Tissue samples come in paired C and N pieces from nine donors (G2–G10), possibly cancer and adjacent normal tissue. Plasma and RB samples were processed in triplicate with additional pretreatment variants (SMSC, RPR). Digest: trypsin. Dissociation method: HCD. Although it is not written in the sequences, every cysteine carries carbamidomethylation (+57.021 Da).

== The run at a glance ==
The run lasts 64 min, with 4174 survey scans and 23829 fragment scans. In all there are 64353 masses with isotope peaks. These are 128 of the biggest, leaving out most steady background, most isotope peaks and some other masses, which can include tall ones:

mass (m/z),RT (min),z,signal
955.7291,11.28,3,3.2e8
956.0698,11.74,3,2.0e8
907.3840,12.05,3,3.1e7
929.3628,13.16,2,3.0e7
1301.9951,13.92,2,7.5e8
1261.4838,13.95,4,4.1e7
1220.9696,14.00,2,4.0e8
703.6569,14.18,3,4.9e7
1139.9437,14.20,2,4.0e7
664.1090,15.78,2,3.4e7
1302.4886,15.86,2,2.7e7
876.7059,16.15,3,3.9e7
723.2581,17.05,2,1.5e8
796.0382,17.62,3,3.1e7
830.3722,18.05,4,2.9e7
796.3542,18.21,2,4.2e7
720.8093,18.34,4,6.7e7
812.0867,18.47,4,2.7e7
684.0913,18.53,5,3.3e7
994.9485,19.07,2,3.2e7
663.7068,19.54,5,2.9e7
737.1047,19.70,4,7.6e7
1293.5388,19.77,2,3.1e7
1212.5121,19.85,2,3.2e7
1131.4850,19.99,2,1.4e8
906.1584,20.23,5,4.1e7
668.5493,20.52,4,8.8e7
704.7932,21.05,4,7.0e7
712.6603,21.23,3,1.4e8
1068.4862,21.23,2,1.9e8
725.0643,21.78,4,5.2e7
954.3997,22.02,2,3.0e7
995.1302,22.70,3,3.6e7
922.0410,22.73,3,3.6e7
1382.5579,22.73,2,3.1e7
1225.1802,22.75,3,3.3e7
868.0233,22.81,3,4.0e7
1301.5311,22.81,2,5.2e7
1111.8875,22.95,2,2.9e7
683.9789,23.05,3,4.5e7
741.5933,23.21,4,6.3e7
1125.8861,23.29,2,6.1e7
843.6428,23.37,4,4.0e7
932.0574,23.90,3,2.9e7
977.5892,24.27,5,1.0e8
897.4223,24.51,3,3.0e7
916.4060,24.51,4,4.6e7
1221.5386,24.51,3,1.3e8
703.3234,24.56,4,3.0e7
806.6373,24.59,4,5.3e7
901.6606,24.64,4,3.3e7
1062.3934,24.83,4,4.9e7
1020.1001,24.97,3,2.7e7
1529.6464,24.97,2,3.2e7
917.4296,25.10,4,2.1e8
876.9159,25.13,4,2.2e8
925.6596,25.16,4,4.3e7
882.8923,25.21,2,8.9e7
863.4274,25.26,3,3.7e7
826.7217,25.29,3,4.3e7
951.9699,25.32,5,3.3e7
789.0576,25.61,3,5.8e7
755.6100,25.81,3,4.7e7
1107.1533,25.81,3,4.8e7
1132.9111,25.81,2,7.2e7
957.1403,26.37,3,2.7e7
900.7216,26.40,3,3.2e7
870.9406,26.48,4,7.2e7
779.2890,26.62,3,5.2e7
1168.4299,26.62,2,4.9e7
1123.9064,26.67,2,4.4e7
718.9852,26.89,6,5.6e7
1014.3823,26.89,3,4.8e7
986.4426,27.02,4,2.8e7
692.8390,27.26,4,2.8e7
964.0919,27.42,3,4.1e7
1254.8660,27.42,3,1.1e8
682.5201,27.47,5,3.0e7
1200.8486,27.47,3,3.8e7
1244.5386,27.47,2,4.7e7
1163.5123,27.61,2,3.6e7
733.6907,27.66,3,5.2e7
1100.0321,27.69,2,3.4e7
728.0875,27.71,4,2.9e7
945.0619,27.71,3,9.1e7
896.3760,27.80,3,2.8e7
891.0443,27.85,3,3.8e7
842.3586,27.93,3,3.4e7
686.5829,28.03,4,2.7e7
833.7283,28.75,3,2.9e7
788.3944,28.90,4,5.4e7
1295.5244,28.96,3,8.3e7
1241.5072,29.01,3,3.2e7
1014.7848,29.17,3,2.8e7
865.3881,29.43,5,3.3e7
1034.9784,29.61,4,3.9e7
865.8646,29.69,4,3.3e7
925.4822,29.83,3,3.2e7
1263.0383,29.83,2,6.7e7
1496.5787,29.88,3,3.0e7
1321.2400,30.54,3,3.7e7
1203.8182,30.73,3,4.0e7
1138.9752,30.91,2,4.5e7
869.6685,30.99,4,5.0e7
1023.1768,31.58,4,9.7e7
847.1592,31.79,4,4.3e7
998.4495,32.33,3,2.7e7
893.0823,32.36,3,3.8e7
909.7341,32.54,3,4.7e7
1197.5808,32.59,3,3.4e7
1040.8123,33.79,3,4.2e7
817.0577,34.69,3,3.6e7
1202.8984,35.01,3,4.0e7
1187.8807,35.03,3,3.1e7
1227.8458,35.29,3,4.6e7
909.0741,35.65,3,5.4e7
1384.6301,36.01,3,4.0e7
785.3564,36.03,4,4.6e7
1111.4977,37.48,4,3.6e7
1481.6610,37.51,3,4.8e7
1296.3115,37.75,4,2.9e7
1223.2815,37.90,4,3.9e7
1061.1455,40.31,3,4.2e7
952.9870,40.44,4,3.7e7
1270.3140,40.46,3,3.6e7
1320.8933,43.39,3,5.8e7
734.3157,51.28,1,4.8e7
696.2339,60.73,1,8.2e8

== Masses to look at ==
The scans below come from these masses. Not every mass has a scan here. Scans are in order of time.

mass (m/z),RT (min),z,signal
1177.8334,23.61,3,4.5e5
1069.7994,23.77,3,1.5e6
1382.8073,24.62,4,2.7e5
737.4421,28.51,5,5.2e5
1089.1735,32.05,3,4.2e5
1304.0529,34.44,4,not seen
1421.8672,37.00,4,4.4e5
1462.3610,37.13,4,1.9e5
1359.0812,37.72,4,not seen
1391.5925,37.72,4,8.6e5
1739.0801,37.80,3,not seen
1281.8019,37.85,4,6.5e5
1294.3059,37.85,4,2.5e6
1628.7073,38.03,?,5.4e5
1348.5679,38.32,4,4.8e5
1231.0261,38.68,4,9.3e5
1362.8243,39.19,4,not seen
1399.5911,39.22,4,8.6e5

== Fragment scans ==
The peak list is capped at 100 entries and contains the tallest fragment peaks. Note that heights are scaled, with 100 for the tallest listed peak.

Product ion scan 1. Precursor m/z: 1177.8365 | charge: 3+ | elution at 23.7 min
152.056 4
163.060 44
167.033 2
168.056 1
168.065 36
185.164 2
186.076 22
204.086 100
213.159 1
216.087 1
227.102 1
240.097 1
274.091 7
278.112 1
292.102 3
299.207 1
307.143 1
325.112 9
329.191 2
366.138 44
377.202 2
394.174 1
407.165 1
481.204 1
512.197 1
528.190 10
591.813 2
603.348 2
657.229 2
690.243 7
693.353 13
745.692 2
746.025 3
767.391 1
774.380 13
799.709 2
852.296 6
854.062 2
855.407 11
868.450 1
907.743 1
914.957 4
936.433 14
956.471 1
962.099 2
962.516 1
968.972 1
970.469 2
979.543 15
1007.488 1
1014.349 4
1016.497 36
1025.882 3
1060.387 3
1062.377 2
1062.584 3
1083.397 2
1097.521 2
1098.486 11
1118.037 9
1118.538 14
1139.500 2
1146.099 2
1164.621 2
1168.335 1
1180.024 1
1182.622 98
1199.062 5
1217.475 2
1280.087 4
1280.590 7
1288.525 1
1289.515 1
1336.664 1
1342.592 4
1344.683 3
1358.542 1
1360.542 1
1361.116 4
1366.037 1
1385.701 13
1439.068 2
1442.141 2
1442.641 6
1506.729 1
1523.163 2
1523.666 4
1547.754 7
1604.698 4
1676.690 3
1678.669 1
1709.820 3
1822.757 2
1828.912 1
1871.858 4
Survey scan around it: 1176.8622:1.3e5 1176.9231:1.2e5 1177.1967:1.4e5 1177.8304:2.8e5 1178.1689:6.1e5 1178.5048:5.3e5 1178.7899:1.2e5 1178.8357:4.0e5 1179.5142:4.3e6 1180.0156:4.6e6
Annotation: HexNAc-2H2O oxonium at 168.065, HexNAc-H2O oxonium at 186.076, HexNAc oxonium at 204.086, PE internal at 227.102, b3 at 299.207, HexHexNAc oxonium at 366.138, Hex2HexNAc oxonium at 528.190, Y2(3+) at 745.692, Y2(3+) isotope at 746.025, Y3(3+) at 799.709, b8 at 868.450, Y5(3+) at 907.743, Y0(2+) at 914.957, Y1(2+) at 1016.497, Y2(2+) at 1118.037, Y2(2+) isotope at 1118.538, Y3(2+) at 1199.062, Y4(2+) at 1280.087, Y4(2+) isotope at 1280.590, b12 at 1336.664, Y5(2+) at 1361.116, Y0 at 1828.912
Suggested sequence: KGLPEQQSPELENMTK carrying about 1703 Da of N-glycan of unsettled composition [very likely]

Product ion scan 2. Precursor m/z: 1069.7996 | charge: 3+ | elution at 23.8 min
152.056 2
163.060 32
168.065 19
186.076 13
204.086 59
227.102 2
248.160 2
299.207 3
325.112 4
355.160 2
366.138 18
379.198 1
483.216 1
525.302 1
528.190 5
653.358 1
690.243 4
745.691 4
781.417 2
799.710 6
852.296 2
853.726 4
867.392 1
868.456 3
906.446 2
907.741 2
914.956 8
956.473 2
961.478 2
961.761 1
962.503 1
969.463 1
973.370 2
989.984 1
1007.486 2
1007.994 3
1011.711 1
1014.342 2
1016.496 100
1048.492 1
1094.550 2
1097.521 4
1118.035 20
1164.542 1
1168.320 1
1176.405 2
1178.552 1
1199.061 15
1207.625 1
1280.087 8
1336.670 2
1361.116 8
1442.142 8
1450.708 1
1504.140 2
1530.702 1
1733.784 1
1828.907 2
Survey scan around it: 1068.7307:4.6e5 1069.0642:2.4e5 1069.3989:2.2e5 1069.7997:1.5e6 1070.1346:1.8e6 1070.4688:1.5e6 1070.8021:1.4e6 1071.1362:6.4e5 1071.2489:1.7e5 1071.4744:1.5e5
Annotation: HexNAc-2H2O oxonium at 168.065, HexNAc-H2O oxonium at 186.076, HexNAc oxonium at 204.086, PE internal at 227.102, y2 at 248.160, b3 at 299.207, PEQ internal at 355.160, HexHexNAc oxonium at 366.138, y3 at 379.198, PEQQ internal at 483.216, b5 at 525.302, Hex2HexNAc oxonium at 528.190, b6 at 653.358, Y2(3+) at 745.691, b7 at 781.417, Y3(3+) at 799.710, Y4(3+) at 853.726, b8 at 868.456, Y5(3+) at 907.741, Y0(2+) at 914.956, Y1(2+) at 1016.496, y9 at 1048.492, b10 at 1094.550, Y2(2+) at 1118.035, Y3(2+) at 1199.061, b11 at 1207.625, Y4(2+) at 1280.087, b12 at 1336.670, Y5(2+) at 1361.116, b13 at 1450.708, y13 at 1530.702, Y0 at 1828.907
Suggested sequence: KGLPEQQSPELEN[Glycan:HexNAc2Hex6]MTK [very likely]

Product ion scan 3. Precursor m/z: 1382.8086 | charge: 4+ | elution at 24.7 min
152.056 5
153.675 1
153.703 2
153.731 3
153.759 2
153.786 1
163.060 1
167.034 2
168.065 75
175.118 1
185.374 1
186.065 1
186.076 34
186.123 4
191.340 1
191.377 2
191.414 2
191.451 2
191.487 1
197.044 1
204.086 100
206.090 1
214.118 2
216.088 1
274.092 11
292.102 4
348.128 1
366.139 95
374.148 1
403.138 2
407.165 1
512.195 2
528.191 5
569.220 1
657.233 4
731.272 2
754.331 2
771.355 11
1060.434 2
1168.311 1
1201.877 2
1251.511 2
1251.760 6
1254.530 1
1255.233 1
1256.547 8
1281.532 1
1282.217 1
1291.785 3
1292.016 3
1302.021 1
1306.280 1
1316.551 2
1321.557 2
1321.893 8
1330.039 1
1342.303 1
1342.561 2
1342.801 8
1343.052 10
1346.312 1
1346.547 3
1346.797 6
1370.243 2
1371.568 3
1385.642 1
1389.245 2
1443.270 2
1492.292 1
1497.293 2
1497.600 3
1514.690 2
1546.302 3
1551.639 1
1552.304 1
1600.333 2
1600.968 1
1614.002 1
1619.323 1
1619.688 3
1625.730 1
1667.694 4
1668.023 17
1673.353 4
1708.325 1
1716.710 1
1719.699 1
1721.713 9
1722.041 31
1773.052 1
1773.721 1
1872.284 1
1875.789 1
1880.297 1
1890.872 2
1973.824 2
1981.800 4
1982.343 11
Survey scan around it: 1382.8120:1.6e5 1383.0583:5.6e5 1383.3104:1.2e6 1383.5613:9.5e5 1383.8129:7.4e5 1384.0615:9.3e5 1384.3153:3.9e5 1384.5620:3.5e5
Annotation: -
Suggested sequence: none found

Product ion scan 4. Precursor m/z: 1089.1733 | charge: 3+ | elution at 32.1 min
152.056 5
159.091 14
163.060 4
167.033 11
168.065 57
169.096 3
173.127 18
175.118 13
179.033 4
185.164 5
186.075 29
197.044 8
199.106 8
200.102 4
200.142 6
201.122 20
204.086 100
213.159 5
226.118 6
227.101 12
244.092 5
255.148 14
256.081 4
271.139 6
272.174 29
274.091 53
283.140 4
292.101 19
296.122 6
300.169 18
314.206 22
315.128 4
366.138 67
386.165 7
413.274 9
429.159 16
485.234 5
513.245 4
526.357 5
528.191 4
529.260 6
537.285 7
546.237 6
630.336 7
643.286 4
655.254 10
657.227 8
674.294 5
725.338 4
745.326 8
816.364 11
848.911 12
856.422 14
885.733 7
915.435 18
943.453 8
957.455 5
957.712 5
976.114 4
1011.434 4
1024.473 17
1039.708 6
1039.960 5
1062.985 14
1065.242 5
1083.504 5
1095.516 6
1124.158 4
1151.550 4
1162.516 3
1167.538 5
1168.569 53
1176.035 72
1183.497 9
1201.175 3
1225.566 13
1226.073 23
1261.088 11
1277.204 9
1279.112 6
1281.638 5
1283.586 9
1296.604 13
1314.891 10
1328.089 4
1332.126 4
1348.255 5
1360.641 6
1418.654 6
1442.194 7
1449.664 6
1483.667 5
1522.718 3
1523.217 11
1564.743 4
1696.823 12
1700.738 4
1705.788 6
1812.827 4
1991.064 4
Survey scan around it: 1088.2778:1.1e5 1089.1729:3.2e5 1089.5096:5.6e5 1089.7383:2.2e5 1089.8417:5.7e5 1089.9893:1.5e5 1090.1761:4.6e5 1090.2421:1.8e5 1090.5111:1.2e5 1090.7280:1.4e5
Annotation: immonium W at 159.091, y1 at 175.118, GAA internal at 200.102, DGA internal at 244.092, AQA internal at 271.139, a2 at 272.174, b2 at 300.169, EGQ internal at 315.128, EGQA internal at 386.165, PSED internal at 429.159, PTSKD internal at 529.260, b4 at 546.237, y6 at 630.336, PEPSED internal at 655.254, b6 at 674.294, b7 at 745.326, b8 at 816.364, y16(2+) at 848.911, y8 at 856.422, b9 at 915.435, y9 at 943.453, y20(2+) at 1062.985, precursor-NH3(3+) at 1083.504, y11-NH3 at 1151.550, y11 at 1168.569, y22(2+) at 1176.035, y23(2+) at 1225.566, y23(2+) isotope at 1226.073, y24(2+) at 1261.088, y12 at 1283.586, y25(2+) at 1296.604, y26(2+) at 1332.126, y27(2+) at 1360.641, y29(2+) at 1483.667, y16 at 1696.823
Suggested sequence: WLMDGAAAVPEPSEDPTSKDPQSPEGQAQAR [near certain]

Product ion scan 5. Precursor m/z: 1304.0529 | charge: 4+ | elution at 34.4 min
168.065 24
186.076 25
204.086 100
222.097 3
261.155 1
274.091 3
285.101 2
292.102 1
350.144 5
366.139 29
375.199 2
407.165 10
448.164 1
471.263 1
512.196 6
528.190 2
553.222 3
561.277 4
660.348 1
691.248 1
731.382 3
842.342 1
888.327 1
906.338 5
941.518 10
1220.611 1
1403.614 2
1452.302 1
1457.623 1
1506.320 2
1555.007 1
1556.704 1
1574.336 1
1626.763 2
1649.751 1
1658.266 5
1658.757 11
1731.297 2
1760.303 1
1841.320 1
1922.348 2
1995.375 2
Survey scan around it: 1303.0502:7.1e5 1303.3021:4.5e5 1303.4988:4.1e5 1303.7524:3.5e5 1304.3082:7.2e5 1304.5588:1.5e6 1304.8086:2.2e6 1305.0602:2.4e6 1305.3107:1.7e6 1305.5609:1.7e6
Annotation: -
Suggested sequence: unknown

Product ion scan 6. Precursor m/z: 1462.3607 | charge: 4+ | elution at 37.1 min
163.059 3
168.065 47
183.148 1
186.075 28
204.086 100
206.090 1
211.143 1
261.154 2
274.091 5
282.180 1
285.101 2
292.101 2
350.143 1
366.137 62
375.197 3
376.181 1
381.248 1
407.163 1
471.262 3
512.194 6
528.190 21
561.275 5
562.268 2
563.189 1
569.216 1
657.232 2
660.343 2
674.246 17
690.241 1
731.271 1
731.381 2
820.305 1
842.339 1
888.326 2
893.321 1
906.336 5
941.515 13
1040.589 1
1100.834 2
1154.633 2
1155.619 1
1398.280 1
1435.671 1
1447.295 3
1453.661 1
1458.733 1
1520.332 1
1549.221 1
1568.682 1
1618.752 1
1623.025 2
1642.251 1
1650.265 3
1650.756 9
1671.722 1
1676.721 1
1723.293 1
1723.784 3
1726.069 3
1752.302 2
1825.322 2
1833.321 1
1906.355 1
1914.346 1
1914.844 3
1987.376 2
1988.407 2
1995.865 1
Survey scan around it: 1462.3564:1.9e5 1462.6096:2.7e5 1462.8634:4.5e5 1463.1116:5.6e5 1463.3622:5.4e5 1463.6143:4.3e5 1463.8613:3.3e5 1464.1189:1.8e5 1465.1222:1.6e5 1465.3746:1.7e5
Annotation: HexNAc-2H2O oxonium at 168.065, PI-CO internal at 183.148, HexNAc-H2O oxonium at 186.075, HexNAc oxonium at 204.086, PI internal at 211.143, y3 at 261.154, NeuAc-H2O oxonium at 274.091, PIA internal at 282.180, b2 at 285.101, NeuAc oxonium at 292.101, HexHexNAc oxonium at 366.137, y4 at 375.197, VPIA internal at 381.248, y9(2+) at 471.262, HexHexNAcFuc oxonium at 512.194, Hex2HexNAc oxonium at 528.190, y5 at 561.275, b4 at 563.189, HexHexNAcNeuAc oxonium at 657.232, y6 at 660.343, y7 at 731.381, b7-CH4SO at 842.339, b7-H2O at 888.326, b7 at 906.336, y9 at 941.515, y10 at 1040.589, y11 at 1154.633, Y1(2+) at 1650.265, Y1(2+) isotope at 1650.756, b14-CH4SO at 1676.721, Y1+Fuc(2+) at 1723.293, Y1+Fuc(2+) isotope at 1723.784
Suggested sequence: M[Oxidation]HYDQSQPPYYN[Glycan:HexNAc5Hex8Fuc1NeuAc1]VTAMNVPIAVWNGGK as its M+1 isotope [very likely]

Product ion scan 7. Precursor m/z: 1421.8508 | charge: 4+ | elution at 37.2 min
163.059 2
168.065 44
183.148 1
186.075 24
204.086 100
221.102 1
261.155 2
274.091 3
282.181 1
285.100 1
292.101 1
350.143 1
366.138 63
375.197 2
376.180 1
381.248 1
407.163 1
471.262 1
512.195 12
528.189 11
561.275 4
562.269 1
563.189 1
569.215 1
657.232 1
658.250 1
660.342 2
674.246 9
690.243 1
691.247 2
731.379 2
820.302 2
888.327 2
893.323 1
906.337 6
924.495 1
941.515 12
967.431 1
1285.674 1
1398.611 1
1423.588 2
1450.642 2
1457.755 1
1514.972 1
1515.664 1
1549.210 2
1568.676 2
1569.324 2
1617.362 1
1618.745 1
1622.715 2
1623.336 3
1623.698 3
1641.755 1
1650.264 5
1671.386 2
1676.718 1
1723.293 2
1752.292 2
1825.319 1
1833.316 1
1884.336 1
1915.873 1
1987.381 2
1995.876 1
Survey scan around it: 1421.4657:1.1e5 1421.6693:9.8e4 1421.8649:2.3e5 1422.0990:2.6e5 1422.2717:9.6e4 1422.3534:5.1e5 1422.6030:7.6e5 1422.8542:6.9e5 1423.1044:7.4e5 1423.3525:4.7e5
Annotation: HexNAc-2H2O oxonium at 168.065, HexNAc-H2O oxonium at 186.075, HexNAc oxonium at 204.086, b2-CH4SO at 221.102, y3 at 261.155, NeuAc-H2O oxonium at 274.091, PIA internal at 282.181, b2 at 285.100, NeuAc oxonium at 292.101, HexHexNAc oxonium at 366.138, y4 at 375.197, VPIA internal at 381.248, y9(2+) at 471.262, HexHexNAcFuc oxonium at 512.195, Hex2HexNAc oxonium at 528.189, y5 at 561.275, b4 at 563.189, HexHexNAcNeuAc oxonium at 657.232, y6 at 660.342, b5 at 691.247, y7 at 731.379, b7-H2O at 888.327, b7 at 906.337, y9-NH3 at 924.495, y9 at 941.515, y12 at 1285.674, y14 at 1457.755, Y1(2+) at 1650.264, b14-CH4SO at 1676.718, Y1+Fuc(2+) at 1723.293
Suggested sequence: M[Oxidation]HYDQSQPPYYN[Glycan:HexNAc5Hex7Fuc1NeuAc1]VTAMNVPIAVWNGGK as its M+1 isotope [very likely]

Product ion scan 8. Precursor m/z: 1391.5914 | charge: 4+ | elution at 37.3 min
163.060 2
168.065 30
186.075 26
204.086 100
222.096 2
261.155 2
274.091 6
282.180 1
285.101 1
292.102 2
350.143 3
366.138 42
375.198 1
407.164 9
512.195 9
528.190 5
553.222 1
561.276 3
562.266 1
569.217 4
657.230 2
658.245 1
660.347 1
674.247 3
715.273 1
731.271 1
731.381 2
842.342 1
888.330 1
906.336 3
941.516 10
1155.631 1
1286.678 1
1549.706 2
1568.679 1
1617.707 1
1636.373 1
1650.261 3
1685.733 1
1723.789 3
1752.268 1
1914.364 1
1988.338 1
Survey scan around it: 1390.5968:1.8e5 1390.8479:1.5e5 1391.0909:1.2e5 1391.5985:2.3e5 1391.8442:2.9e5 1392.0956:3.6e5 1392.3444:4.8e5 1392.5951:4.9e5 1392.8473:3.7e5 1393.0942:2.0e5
Annotation: -
Suggested sequence: not identified

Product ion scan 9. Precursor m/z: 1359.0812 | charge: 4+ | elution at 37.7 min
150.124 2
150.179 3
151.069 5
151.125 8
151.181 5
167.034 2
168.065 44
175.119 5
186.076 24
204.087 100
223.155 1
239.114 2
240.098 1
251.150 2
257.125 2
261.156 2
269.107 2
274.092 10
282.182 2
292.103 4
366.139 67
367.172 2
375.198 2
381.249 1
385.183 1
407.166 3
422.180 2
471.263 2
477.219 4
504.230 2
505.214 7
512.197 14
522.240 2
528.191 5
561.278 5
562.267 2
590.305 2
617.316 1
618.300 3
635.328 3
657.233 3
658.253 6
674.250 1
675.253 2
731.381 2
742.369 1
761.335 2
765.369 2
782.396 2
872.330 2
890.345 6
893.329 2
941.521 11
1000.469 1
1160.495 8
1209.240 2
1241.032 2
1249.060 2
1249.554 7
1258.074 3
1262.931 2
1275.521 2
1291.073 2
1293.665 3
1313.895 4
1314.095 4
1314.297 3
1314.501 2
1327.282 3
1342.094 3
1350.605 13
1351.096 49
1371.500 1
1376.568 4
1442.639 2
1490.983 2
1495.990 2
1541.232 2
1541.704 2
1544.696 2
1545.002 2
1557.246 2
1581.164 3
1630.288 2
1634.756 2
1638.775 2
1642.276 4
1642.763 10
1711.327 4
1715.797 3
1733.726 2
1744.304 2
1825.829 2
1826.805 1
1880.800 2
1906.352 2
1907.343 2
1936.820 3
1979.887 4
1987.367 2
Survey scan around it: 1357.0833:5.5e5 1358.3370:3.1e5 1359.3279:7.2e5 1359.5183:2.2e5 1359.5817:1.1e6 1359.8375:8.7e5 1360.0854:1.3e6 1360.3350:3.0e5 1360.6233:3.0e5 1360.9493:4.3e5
Annotation: -
Suggested sequence: unknown

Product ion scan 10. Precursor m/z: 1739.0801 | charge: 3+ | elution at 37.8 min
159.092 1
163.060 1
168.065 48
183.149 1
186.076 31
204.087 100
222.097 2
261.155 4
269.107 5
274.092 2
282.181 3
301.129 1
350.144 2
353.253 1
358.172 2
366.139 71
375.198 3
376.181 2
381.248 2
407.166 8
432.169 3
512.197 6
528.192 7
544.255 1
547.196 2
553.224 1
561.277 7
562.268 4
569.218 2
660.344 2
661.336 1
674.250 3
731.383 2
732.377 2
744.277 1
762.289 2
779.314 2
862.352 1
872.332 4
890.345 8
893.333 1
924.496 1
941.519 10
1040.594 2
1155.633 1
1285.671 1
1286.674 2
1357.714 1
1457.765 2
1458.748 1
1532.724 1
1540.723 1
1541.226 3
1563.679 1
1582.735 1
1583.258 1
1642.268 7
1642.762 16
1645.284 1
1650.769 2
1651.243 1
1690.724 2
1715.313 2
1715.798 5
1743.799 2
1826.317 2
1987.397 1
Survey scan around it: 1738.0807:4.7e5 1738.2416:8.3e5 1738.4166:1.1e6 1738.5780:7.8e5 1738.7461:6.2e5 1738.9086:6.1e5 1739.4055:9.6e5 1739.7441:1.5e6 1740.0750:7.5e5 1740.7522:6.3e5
Annotation: immonium W at 159.092, HexNAc-2H2O oxonium at 168.065, HexNAc-H2O oxonium at 186.076, HexNAc oxonium at 204.087, y3 at 261.155, b2 at 269.107, PIA internal at 282.181, HY internal at 301.129, y4-NH3 at 358.172, HexHexNAc oxonium at 366.139, y4 at 375.198, VPIA internal at 381.248, b3 at 432.169, HexHexNAcFuc oxonium at 512.197, Hex2HexNAc oxonium at 528.192, y5-NH3 at 544.255, b4 at 547.196, y5 at 561.277, y6 at 660.344, y7 at 731.383, b6-H2O at 744.277, b6 at 762.289, a7 at 862.352, b7-H2O at 872.332, b7 at 890.345, y9-NH3 at 924.496, y9 at 941.519, y10 at 1040.594, y12 at 1285.671, y12 isotope at 1286.674, y14 at 1457.765, Y0(2+) at 1540.723, Y0(2+) isotope at 1541.226, Y1(2+) at 1642.268, Y1(2+) isotope at 1642.762, Y2(2+) at 1743.799
Suggested sequence: MHYDQSQPPYYN[Glycan:HexNAc5Hex6Fuc1]VTAMNVPIAVWNGGK as its M+1 isotope [very likely]

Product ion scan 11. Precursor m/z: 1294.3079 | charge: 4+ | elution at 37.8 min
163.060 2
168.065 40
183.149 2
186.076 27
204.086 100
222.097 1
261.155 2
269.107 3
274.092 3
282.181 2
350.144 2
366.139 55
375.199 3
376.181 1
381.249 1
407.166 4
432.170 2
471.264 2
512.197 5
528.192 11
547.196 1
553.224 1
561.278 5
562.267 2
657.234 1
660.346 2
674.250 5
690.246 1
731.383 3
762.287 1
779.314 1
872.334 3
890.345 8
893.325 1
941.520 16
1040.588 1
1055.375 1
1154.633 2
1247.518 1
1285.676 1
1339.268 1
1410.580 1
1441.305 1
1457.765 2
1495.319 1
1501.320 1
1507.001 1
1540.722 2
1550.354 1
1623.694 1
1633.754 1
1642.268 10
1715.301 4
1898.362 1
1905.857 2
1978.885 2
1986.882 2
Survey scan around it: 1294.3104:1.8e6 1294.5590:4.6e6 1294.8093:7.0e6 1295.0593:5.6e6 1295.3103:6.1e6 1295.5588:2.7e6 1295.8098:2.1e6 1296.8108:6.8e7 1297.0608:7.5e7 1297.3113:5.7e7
Annotation: HexNAc-2H2O oxonium at 168.065, HexNAc-H2O oxonium at 186.076, HexNAc oxonium at 204.086, y3 at 261.155, b2 at 269.107, PIA internal at 282.181, HexHexNAc oxonium at 366.139, y4 at 375.199, VPIA internal at 381.249, b3 at 432.170, y9(2+) at 471.264, HexHexNAcFuc oxonium at 512.197, Hex2HexNAc oxonium at 528.192, b4 at 547.196, y5 at 561.278, y6 at 660.346, y7 at 731.383, b6 at 762.287, b7-H2O at 872.334, b7 at 890.345, y9 at 941.520, y10 at 1040.588, y11 at 1154.633, b10 at 1247.518, y12 at 1285.676, b11 at 1410.580, y14 at 1457.765, Y0(2+) at 1540.722, b13 at 1623.694, Y1(2+) at 1642.268, Y1+Fuc(2+) at 1715.301, Y4(2+) at 1905.857, Y5(2+) at 1986.882
Suggested sequence: MHYDQSQPPYYN[Glycan:HexNAc4Hex7Fuc1]VTAMNVPIAVWNGGK as its M+1 isotope [very likely]

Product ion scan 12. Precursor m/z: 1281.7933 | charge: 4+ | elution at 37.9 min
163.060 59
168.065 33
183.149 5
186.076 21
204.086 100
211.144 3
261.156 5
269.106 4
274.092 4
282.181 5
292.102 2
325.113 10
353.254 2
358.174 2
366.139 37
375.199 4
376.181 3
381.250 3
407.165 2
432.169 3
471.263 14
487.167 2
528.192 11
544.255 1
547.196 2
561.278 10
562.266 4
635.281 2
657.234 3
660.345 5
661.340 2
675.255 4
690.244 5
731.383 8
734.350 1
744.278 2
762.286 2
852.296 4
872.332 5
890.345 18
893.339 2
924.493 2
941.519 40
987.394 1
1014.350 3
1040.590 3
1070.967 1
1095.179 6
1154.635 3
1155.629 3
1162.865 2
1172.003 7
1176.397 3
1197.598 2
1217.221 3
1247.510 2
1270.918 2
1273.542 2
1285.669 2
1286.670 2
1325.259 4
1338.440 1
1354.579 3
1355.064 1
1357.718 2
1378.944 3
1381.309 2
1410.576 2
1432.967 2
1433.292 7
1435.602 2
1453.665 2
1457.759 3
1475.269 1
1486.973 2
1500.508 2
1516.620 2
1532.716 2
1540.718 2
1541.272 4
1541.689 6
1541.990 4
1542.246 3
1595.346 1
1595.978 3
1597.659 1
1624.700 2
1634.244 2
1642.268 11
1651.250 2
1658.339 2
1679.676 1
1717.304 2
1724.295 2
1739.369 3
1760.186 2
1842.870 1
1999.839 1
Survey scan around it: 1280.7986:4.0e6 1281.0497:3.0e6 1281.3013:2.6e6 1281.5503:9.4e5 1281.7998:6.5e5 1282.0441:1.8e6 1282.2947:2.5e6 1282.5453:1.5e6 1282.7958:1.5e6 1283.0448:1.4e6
Annotation: HexNAc-2H2O oxonium at 168.065, PI-CO internal at 183.149, HexNAc-H2O oxonium at 186.076, HexNAc oxonium at 204.086, PI internal at 211.144, y3 at 261.156, b2 at 269.106, NeuAc-H2O oxonium at 274.092, PIA internal at 282.181, NeuAc oxonium at 292.102, y4-NH3 at 358.174, HexHexNAc oxonium at 366.139, y4 at 375.199, VPIA internal at 381.250, b3 at 432.169, y9(2+) at 471.263, Hex2HexNAc oxonium at 528.192, y5-NH3 at 544.255, b4 at 547.196, y5 at 561.278, PPYYN internal at 635.281, HexHexNAcNeuAc oxonium at 657.234, y6 at 660.345, b5 at 675.255, y7 at 731.383, PPYYNV internal at 734.350, b6-H2O at 744.278, b6 at 762.286, b7-H2O at 872.332, b7 at 890.345, y9-NH3 at 924.493, y9 at 941.519, b8 at 987.394, y10 at 1040.590, Y1(3+) at 1095.179, y11 at 1154.635, y11 isotope at 1155.629, Y2(3+) at 1162.865, b10 at 1247.510, y12 at 1285.669, y12 isotope at 1286.670, b11 at 1410.576, y14 at 1457.759, Y0(2+) at 1540.718, Y1(2+) at 1642.268
Suggested sequence: MHYDQSQPPYYN[Glycan:HexNAc4Hex4NeuAc2]VTAMNVPIAVWNGGK as its M+1 isotope [very likely]

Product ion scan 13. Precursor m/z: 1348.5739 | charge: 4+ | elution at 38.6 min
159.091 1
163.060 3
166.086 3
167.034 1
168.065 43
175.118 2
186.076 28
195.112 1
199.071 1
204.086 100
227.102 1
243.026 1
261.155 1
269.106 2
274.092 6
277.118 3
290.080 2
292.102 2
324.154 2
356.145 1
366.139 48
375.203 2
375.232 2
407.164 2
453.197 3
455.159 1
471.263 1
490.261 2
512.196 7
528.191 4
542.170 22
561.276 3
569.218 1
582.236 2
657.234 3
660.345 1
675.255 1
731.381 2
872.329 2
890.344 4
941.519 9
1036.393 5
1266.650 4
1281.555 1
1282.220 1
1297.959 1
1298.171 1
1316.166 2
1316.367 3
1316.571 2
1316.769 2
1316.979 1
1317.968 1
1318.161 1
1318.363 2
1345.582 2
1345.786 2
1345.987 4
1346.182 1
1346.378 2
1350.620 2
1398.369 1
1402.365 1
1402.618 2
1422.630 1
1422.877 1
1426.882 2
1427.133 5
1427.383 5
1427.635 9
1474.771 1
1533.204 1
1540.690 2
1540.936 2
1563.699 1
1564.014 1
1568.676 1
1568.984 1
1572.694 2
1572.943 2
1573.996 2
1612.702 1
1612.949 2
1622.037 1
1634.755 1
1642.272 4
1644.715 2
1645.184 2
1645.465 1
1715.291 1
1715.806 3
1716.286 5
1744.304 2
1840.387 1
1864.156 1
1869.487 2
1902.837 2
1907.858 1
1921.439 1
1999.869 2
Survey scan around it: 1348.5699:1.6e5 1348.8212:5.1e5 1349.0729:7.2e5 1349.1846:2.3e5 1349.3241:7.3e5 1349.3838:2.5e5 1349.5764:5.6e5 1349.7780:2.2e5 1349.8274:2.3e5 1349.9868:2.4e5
Annotation: immonium W at 159.091, HexNAc-2H2O oxonium at 168.065, HexNAc-H2O oxonium at 186.076, PP internal at 195.112, HexNAc oxonium at 204.086, y3 at 261.155, b2 at 269.106, NeuAc-H2O oxonium at 274.092, NeuAc oxonium at 292.102, HexHexNAc oxonium at 366.139, y9(2+) at 471.263, HexHexNAcFuc oxonium at 512.196, Hex2HexNAc oxonium at 528.191, y5 at 561.276, HexHexNAcNeuAc oxonium at 657.234, y6 at 660.345, b5 at 675.255, y7 at 731.381, b7-H2O at 872.329, b7 at 890.344, y9 at 941.519, Y1(2+) at 1642.272, Y1+Fuc(2+) at 1715.291, Y1+Fuc(2+) isotope at 1715.806
Suggested sequence: MHYDQSQPPYYN[Glycan:HexNAc3Hex6Fuc1NeuAc2]VTAMNVPIAVWNGGK as its M+1 isotope [very likely]

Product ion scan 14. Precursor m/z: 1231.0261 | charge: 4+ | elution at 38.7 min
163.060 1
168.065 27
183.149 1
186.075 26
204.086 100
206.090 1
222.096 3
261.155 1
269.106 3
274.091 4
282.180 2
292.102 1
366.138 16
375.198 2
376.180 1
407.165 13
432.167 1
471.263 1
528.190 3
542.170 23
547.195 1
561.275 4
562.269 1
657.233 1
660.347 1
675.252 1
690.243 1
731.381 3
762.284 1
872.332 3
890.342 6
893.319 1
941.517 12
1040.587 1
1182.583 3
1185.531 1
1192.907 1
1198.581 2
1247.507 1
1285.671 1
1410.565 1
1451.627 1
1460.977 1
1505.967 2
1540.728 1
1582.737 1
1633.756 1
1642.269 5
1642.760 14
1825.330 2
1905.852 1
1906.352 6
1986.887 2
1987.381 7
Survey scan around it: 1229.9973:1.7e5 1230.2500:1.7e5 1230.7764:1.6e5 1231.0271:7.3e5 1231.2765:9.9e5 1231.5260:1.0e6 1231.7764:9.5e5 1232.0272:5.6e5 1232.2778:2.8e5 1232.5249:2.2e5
Annotation: HexNAc-2H2O oxonium at 168.065, HexNAc-H2O oxonium at 186.075, HexNAc oxonium at 204.086, y3 at 261.155, b2 at 269.106, NeuAc-H2O oxonium at 274.091, PIA internal at 282.180, NeuAc oxonium at 292.102, HexHexNAc oxonium at 366.138, y4 at 375.198, b3 at 432.167, y9(2+) at 471.263, Hex2HexNAc oxonium at 528.190, b4 at 547.195, y5 at 561.275, HexHexNAcNeuAc oxonium at 657.233, y6 at 660.347, b5 at 675.252, y7 at 731.381, b6 at 762.284, b7-H2O at 872.332, b7 at 890.342, y9 at 941.517, y10 at 1040.587, b10 at 1247.507, y12 at 1285.671, b11 at 1410.565, Y0(2+) at 1540.728, Y1(2+) at 1642.269, Y1(2+) isotope at 1642.760, Y4(2+) at 1905.852, Y4(2+) isotope at 1906.352, Y5(2+) at 1986.887, Y5(2+) isotope at 1987.381
Suggested sequence: MHYDQSQPPYYN[Glycan:HexNAc3Hex4NeuAc2]VTAMNVPIAVWNGGK as its M+1 isotope [very likely]

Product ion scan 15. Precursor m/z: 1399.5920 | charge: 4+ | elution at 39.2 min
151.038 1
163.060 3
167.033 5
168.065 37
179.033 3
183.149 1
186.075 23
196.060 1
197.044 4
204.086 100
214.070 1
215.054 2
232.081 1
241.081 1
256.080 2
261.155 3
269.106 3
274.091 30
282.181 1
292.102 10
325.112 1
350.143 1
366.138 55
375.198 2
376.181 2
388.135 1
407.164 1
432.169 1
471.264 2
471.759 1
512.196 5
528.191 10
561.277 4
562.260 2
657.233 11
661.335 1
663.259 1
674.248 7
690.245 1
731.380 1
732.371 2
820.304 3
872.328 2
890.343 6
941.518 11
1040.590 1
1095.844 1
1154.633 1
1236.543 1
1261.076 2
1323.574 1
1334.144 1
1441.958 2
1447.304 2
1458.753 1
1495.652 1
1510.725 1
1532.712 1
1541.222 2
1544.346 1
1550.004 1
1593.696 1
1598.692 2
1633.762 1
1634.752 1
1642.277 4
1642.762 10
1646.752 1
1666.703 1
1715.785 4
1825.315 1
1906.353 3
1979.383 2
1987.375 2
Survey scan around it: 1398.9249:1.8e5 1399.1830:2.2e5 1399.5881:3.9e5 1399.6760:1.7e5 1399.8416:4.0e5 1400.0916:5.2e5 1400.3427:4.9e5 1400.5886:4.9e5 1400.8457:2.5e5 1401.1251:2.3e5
Annotation: -
Suggested sequence: unassigned

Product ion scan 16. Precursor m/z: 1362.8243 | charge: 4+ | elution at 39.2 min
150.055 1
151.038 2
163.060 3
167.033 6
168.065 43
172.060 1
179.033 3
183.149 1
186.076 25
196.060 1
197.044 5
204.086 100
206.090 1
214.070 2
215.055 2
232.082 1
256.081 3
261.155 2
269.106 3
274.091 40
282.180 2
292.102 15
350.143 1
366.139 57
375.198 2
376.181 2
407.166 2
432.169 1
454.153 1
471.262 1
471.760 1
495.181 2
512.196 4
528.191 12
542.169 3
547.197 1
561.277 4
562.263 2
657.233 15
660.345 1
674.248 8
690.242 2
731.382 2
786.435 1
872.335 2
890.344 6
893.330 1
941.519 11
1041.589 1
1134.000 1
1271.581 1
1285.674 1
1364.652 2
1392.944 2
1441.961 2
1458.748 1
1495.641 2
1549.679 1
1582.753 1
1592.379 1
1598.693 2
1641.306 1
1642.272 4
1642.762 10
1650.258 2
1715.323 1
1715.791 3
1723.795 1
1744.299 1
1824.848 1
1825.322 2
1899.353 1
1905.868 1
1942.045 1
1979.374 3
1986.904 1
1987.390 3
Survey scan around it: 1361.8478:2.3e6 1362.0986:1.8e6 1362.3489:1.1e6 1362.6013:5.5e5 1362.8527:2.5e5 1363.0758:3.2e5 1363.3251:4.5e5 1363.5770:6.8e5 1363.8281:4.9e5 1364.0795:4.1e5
Annotation: -
Suggested sequence: no peptide assigned

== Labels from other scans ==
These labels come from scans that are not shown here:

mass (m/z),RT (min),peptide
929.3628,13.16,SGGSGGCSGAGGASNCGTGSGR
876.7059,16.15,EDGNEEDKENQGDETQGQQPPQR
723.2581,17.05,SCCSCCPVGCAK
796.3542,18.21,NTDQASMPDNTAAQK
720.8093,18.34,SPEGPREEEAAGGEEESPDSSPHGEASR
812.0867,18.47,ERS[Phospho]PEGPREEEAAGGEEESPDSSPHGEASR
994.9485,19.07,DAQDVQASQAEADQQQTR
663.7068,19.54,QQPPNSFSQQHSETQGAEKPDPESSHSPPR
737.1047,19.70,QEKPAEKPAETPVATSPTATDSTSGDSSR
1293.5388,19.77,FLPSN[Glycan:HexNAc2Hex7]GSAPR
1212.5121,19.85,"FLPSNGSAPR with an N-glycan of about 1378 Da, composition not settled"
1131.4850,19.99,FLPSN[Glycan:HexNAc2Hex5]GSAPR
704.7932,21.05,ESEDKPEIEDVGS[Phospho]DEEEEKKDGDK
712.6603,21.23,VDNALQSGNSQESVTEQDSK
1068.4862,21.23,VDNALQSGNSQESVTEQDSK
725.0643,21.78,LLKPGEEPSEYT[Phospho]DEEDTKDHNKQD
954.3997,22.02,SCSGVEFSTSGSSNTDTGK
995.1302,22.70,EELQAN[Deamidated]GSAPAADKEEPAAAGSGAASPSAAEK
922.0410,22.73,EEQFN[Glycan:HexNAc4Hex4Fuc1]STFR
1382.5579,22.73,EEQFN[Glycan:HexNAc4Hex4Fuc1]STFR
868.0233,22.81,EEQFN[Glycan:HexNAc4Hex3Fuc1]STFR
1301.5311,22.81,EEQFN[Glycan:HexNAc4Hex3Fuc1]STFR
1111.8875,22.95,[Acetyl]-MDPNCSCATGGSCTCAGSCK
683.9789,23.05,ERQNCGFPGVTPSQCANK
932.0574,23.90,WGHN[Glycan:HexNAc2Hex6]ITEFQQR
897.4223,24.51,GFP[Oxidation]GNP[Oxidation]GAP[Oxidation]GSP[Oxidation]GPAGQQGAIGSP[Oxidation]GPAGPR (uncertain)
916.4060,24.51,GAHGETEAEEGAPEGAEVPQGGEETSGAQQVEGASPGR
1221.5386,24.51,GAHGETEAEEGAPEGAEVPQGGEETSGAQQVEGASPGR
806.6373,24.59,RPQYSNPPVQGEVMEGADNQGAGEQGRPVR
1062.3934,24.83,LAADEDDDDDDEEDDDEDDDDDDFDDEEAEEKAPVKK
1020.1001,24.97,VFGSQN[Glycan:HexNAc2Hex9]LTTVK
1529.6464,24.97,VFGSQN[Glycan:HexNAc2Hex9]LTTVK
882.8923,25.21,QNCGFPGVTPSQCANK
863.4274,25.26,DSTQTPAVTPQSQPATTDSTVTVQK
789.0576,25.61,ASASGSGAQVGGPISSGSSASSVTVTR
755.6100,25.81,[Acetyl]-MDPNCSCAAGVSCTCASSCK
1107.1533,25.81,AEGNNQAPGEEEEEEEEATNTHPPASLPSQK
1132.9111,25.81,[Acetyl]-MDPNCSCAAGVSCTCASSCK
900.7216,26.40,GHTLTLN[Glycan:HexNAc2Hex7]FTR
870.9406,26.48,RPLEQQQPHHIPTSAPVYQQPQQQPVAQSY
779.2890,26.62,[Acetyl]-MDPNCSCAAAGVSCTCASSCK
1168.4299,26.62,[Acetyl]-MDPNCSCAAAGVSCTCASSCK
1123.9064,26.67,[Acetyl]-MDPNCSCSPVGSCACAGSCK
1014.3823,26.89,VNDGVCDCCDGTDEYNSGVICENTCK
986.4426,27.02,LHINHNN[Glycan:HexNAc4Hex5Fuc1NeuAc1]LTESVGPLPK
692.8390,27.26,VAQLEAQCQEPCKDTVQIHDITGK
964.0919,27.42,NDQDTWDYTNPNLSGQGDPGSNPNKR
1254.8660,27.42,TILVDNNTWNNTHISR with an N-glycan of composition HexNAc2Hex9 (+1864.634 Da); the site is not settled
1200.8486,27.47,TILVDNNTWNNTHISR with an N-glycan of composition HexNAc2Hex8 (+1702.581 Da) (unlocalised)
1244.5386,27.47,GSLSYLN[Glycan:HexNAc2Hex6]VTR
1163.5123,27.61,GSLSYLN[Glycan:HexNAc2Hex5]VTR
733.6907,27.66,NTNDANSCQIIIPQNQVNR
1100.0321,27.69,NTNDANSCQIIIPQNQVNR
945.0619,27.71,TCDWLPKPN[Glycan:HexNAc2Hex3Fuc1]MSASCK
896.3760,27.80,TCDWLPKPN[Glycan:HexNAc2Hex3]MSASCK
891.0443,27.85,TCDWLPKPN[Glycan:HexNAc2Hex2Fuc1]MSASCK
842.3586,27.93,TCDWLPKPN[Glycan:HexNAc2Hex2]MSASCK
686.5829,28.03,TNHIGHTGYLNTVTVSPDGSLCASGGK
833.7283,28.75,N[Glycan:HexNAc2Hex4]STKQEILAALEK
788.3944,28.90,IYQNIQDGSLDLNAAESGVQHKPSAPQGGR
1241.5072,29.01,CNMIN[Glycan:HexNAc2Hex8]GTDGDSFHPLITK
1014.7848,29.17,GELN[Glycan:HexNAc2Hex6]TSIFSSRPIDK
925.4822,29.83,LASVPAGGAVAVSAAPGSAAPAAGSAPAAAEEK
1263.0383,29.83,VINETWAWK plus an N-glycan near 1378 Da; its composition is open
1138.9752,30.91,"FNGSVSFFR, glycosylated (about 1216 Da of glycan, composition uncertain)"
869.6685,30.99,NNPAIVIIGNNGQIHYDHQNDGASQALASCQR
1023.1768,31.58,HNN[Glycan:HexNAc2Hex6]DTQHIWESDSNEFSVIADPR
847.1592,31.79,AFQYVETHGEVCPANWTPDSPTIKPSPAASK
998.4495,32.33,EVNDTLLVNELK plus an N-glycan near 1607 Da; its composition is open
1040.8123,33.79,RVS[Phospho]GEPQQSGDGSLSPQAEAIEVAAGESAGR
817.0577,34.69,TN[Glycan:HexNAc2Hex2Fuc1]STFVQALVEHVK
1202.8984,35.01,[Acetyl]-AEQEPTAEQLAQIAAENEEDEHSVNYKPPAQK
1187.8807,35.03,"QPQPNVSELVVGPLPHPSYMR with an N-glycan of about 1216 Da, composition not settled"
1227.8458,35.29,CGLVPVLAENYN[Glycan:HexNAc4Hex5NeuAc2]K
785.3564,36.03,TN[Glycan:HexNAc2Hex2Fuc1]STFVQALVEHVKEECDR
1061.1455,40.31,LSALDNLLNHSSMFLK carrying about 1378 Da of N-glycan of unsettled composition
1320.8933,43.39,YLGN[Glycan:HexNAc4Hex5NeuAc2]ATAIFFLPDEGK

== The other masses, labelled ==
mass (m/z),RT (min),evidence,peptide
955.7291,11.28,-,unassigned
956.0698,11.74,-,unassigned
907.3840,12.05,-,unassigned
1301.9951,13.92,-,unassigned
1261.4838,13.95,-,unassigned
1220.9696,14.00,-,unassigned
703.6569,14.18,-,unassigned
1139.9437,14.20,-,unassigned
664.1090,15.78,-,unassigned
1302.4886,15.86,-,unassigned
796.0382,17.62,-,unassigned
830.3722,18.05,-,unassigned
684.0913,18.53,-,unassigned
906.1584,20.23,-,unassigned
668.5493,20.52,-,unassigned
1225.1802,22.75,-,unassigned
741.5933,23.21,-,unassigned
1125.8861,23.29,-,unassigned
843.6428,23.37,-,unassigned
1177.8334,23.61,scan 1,KGLPEQQSPELENMTK plus an N-glycan near 1703 Da; its composition is open
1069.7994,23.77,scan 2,KGLPEQQSPELEN[Glycan:HexNAc2Hex6]MTK
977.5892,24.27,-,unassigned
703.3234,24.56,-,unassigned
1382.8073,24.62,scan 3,unassigned
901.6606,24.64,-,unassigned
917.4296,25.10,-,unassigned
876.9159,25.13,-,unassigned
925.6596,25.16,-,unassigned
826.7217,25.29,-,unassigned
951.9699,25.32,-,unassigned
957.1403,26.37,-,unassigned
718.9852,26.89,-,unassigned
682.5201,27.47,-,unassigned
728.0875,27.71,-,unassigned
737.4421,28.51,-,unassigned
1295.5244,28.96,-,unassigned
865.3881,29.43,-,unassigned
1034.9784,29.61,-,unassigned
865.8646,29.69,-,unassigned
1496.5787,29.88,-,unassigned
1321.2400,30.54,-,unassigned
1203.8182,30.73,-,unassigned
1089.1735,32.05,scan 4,WLMDGAAAVPEPSEDPTSKDPQSPEGQAQAR
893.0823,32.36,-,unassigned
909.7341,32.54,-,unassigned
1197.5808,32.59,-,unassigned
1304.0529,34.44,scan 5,unassigned
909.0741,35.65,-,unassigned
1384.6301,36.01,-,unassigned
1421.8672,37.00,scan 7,M[Oxidation]HYDQSQPPYYN[Glycan:HexNAc5Hex7Fuc1NeuAc1]VTAMNVPIAVWNGGK as its M+1 isotope
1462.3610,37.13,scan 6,M[Oxidation]HYDQSQPPYYN[Glycan:HexNAc5Hex8Fuc1NeuAc1]VTAMNVPIAVWNGGK as its M+1 isotope
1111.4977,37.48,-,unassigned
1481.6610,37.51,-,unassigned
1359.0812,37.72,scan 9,unassigned
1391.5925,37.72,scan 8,unassigned
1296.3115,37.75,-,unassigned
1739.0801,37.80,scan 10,MHYDQSQPPYYN[Glycan:HexNAc5Hex6Fuc1]VTAMNVPIAVWNGGK as its M+1 isotope
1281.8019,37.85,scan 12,MHYDQSQPPYYN[Glycan:HexNAc4Hex4NeuAc2]VTAMNVPIAVWNGGK as its M+1 isotope
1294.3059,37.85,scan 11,MHYDQSQPPYYN[Glycan:HexNAc4Hex7Fuc1]VTAMNVPIAVWNGGK as its M+1 isotope
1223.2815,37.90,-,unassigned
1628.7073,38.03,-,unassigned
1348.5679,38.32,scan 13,MHYDQSQPPYYN[Glycan:HexNAc3Hex6Fuc1NeuAc2]VTAMNVPIAVWNGGK as its M+1 isotope
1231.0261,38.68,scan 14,MHYDQSQPPYYN[Glycan:HexNAc3Hex4NeuAc2]VTAMNVPIAVWNGGK as its M+1 isotope
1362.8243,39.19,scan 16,unassigned
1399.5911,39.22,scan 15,unassigned
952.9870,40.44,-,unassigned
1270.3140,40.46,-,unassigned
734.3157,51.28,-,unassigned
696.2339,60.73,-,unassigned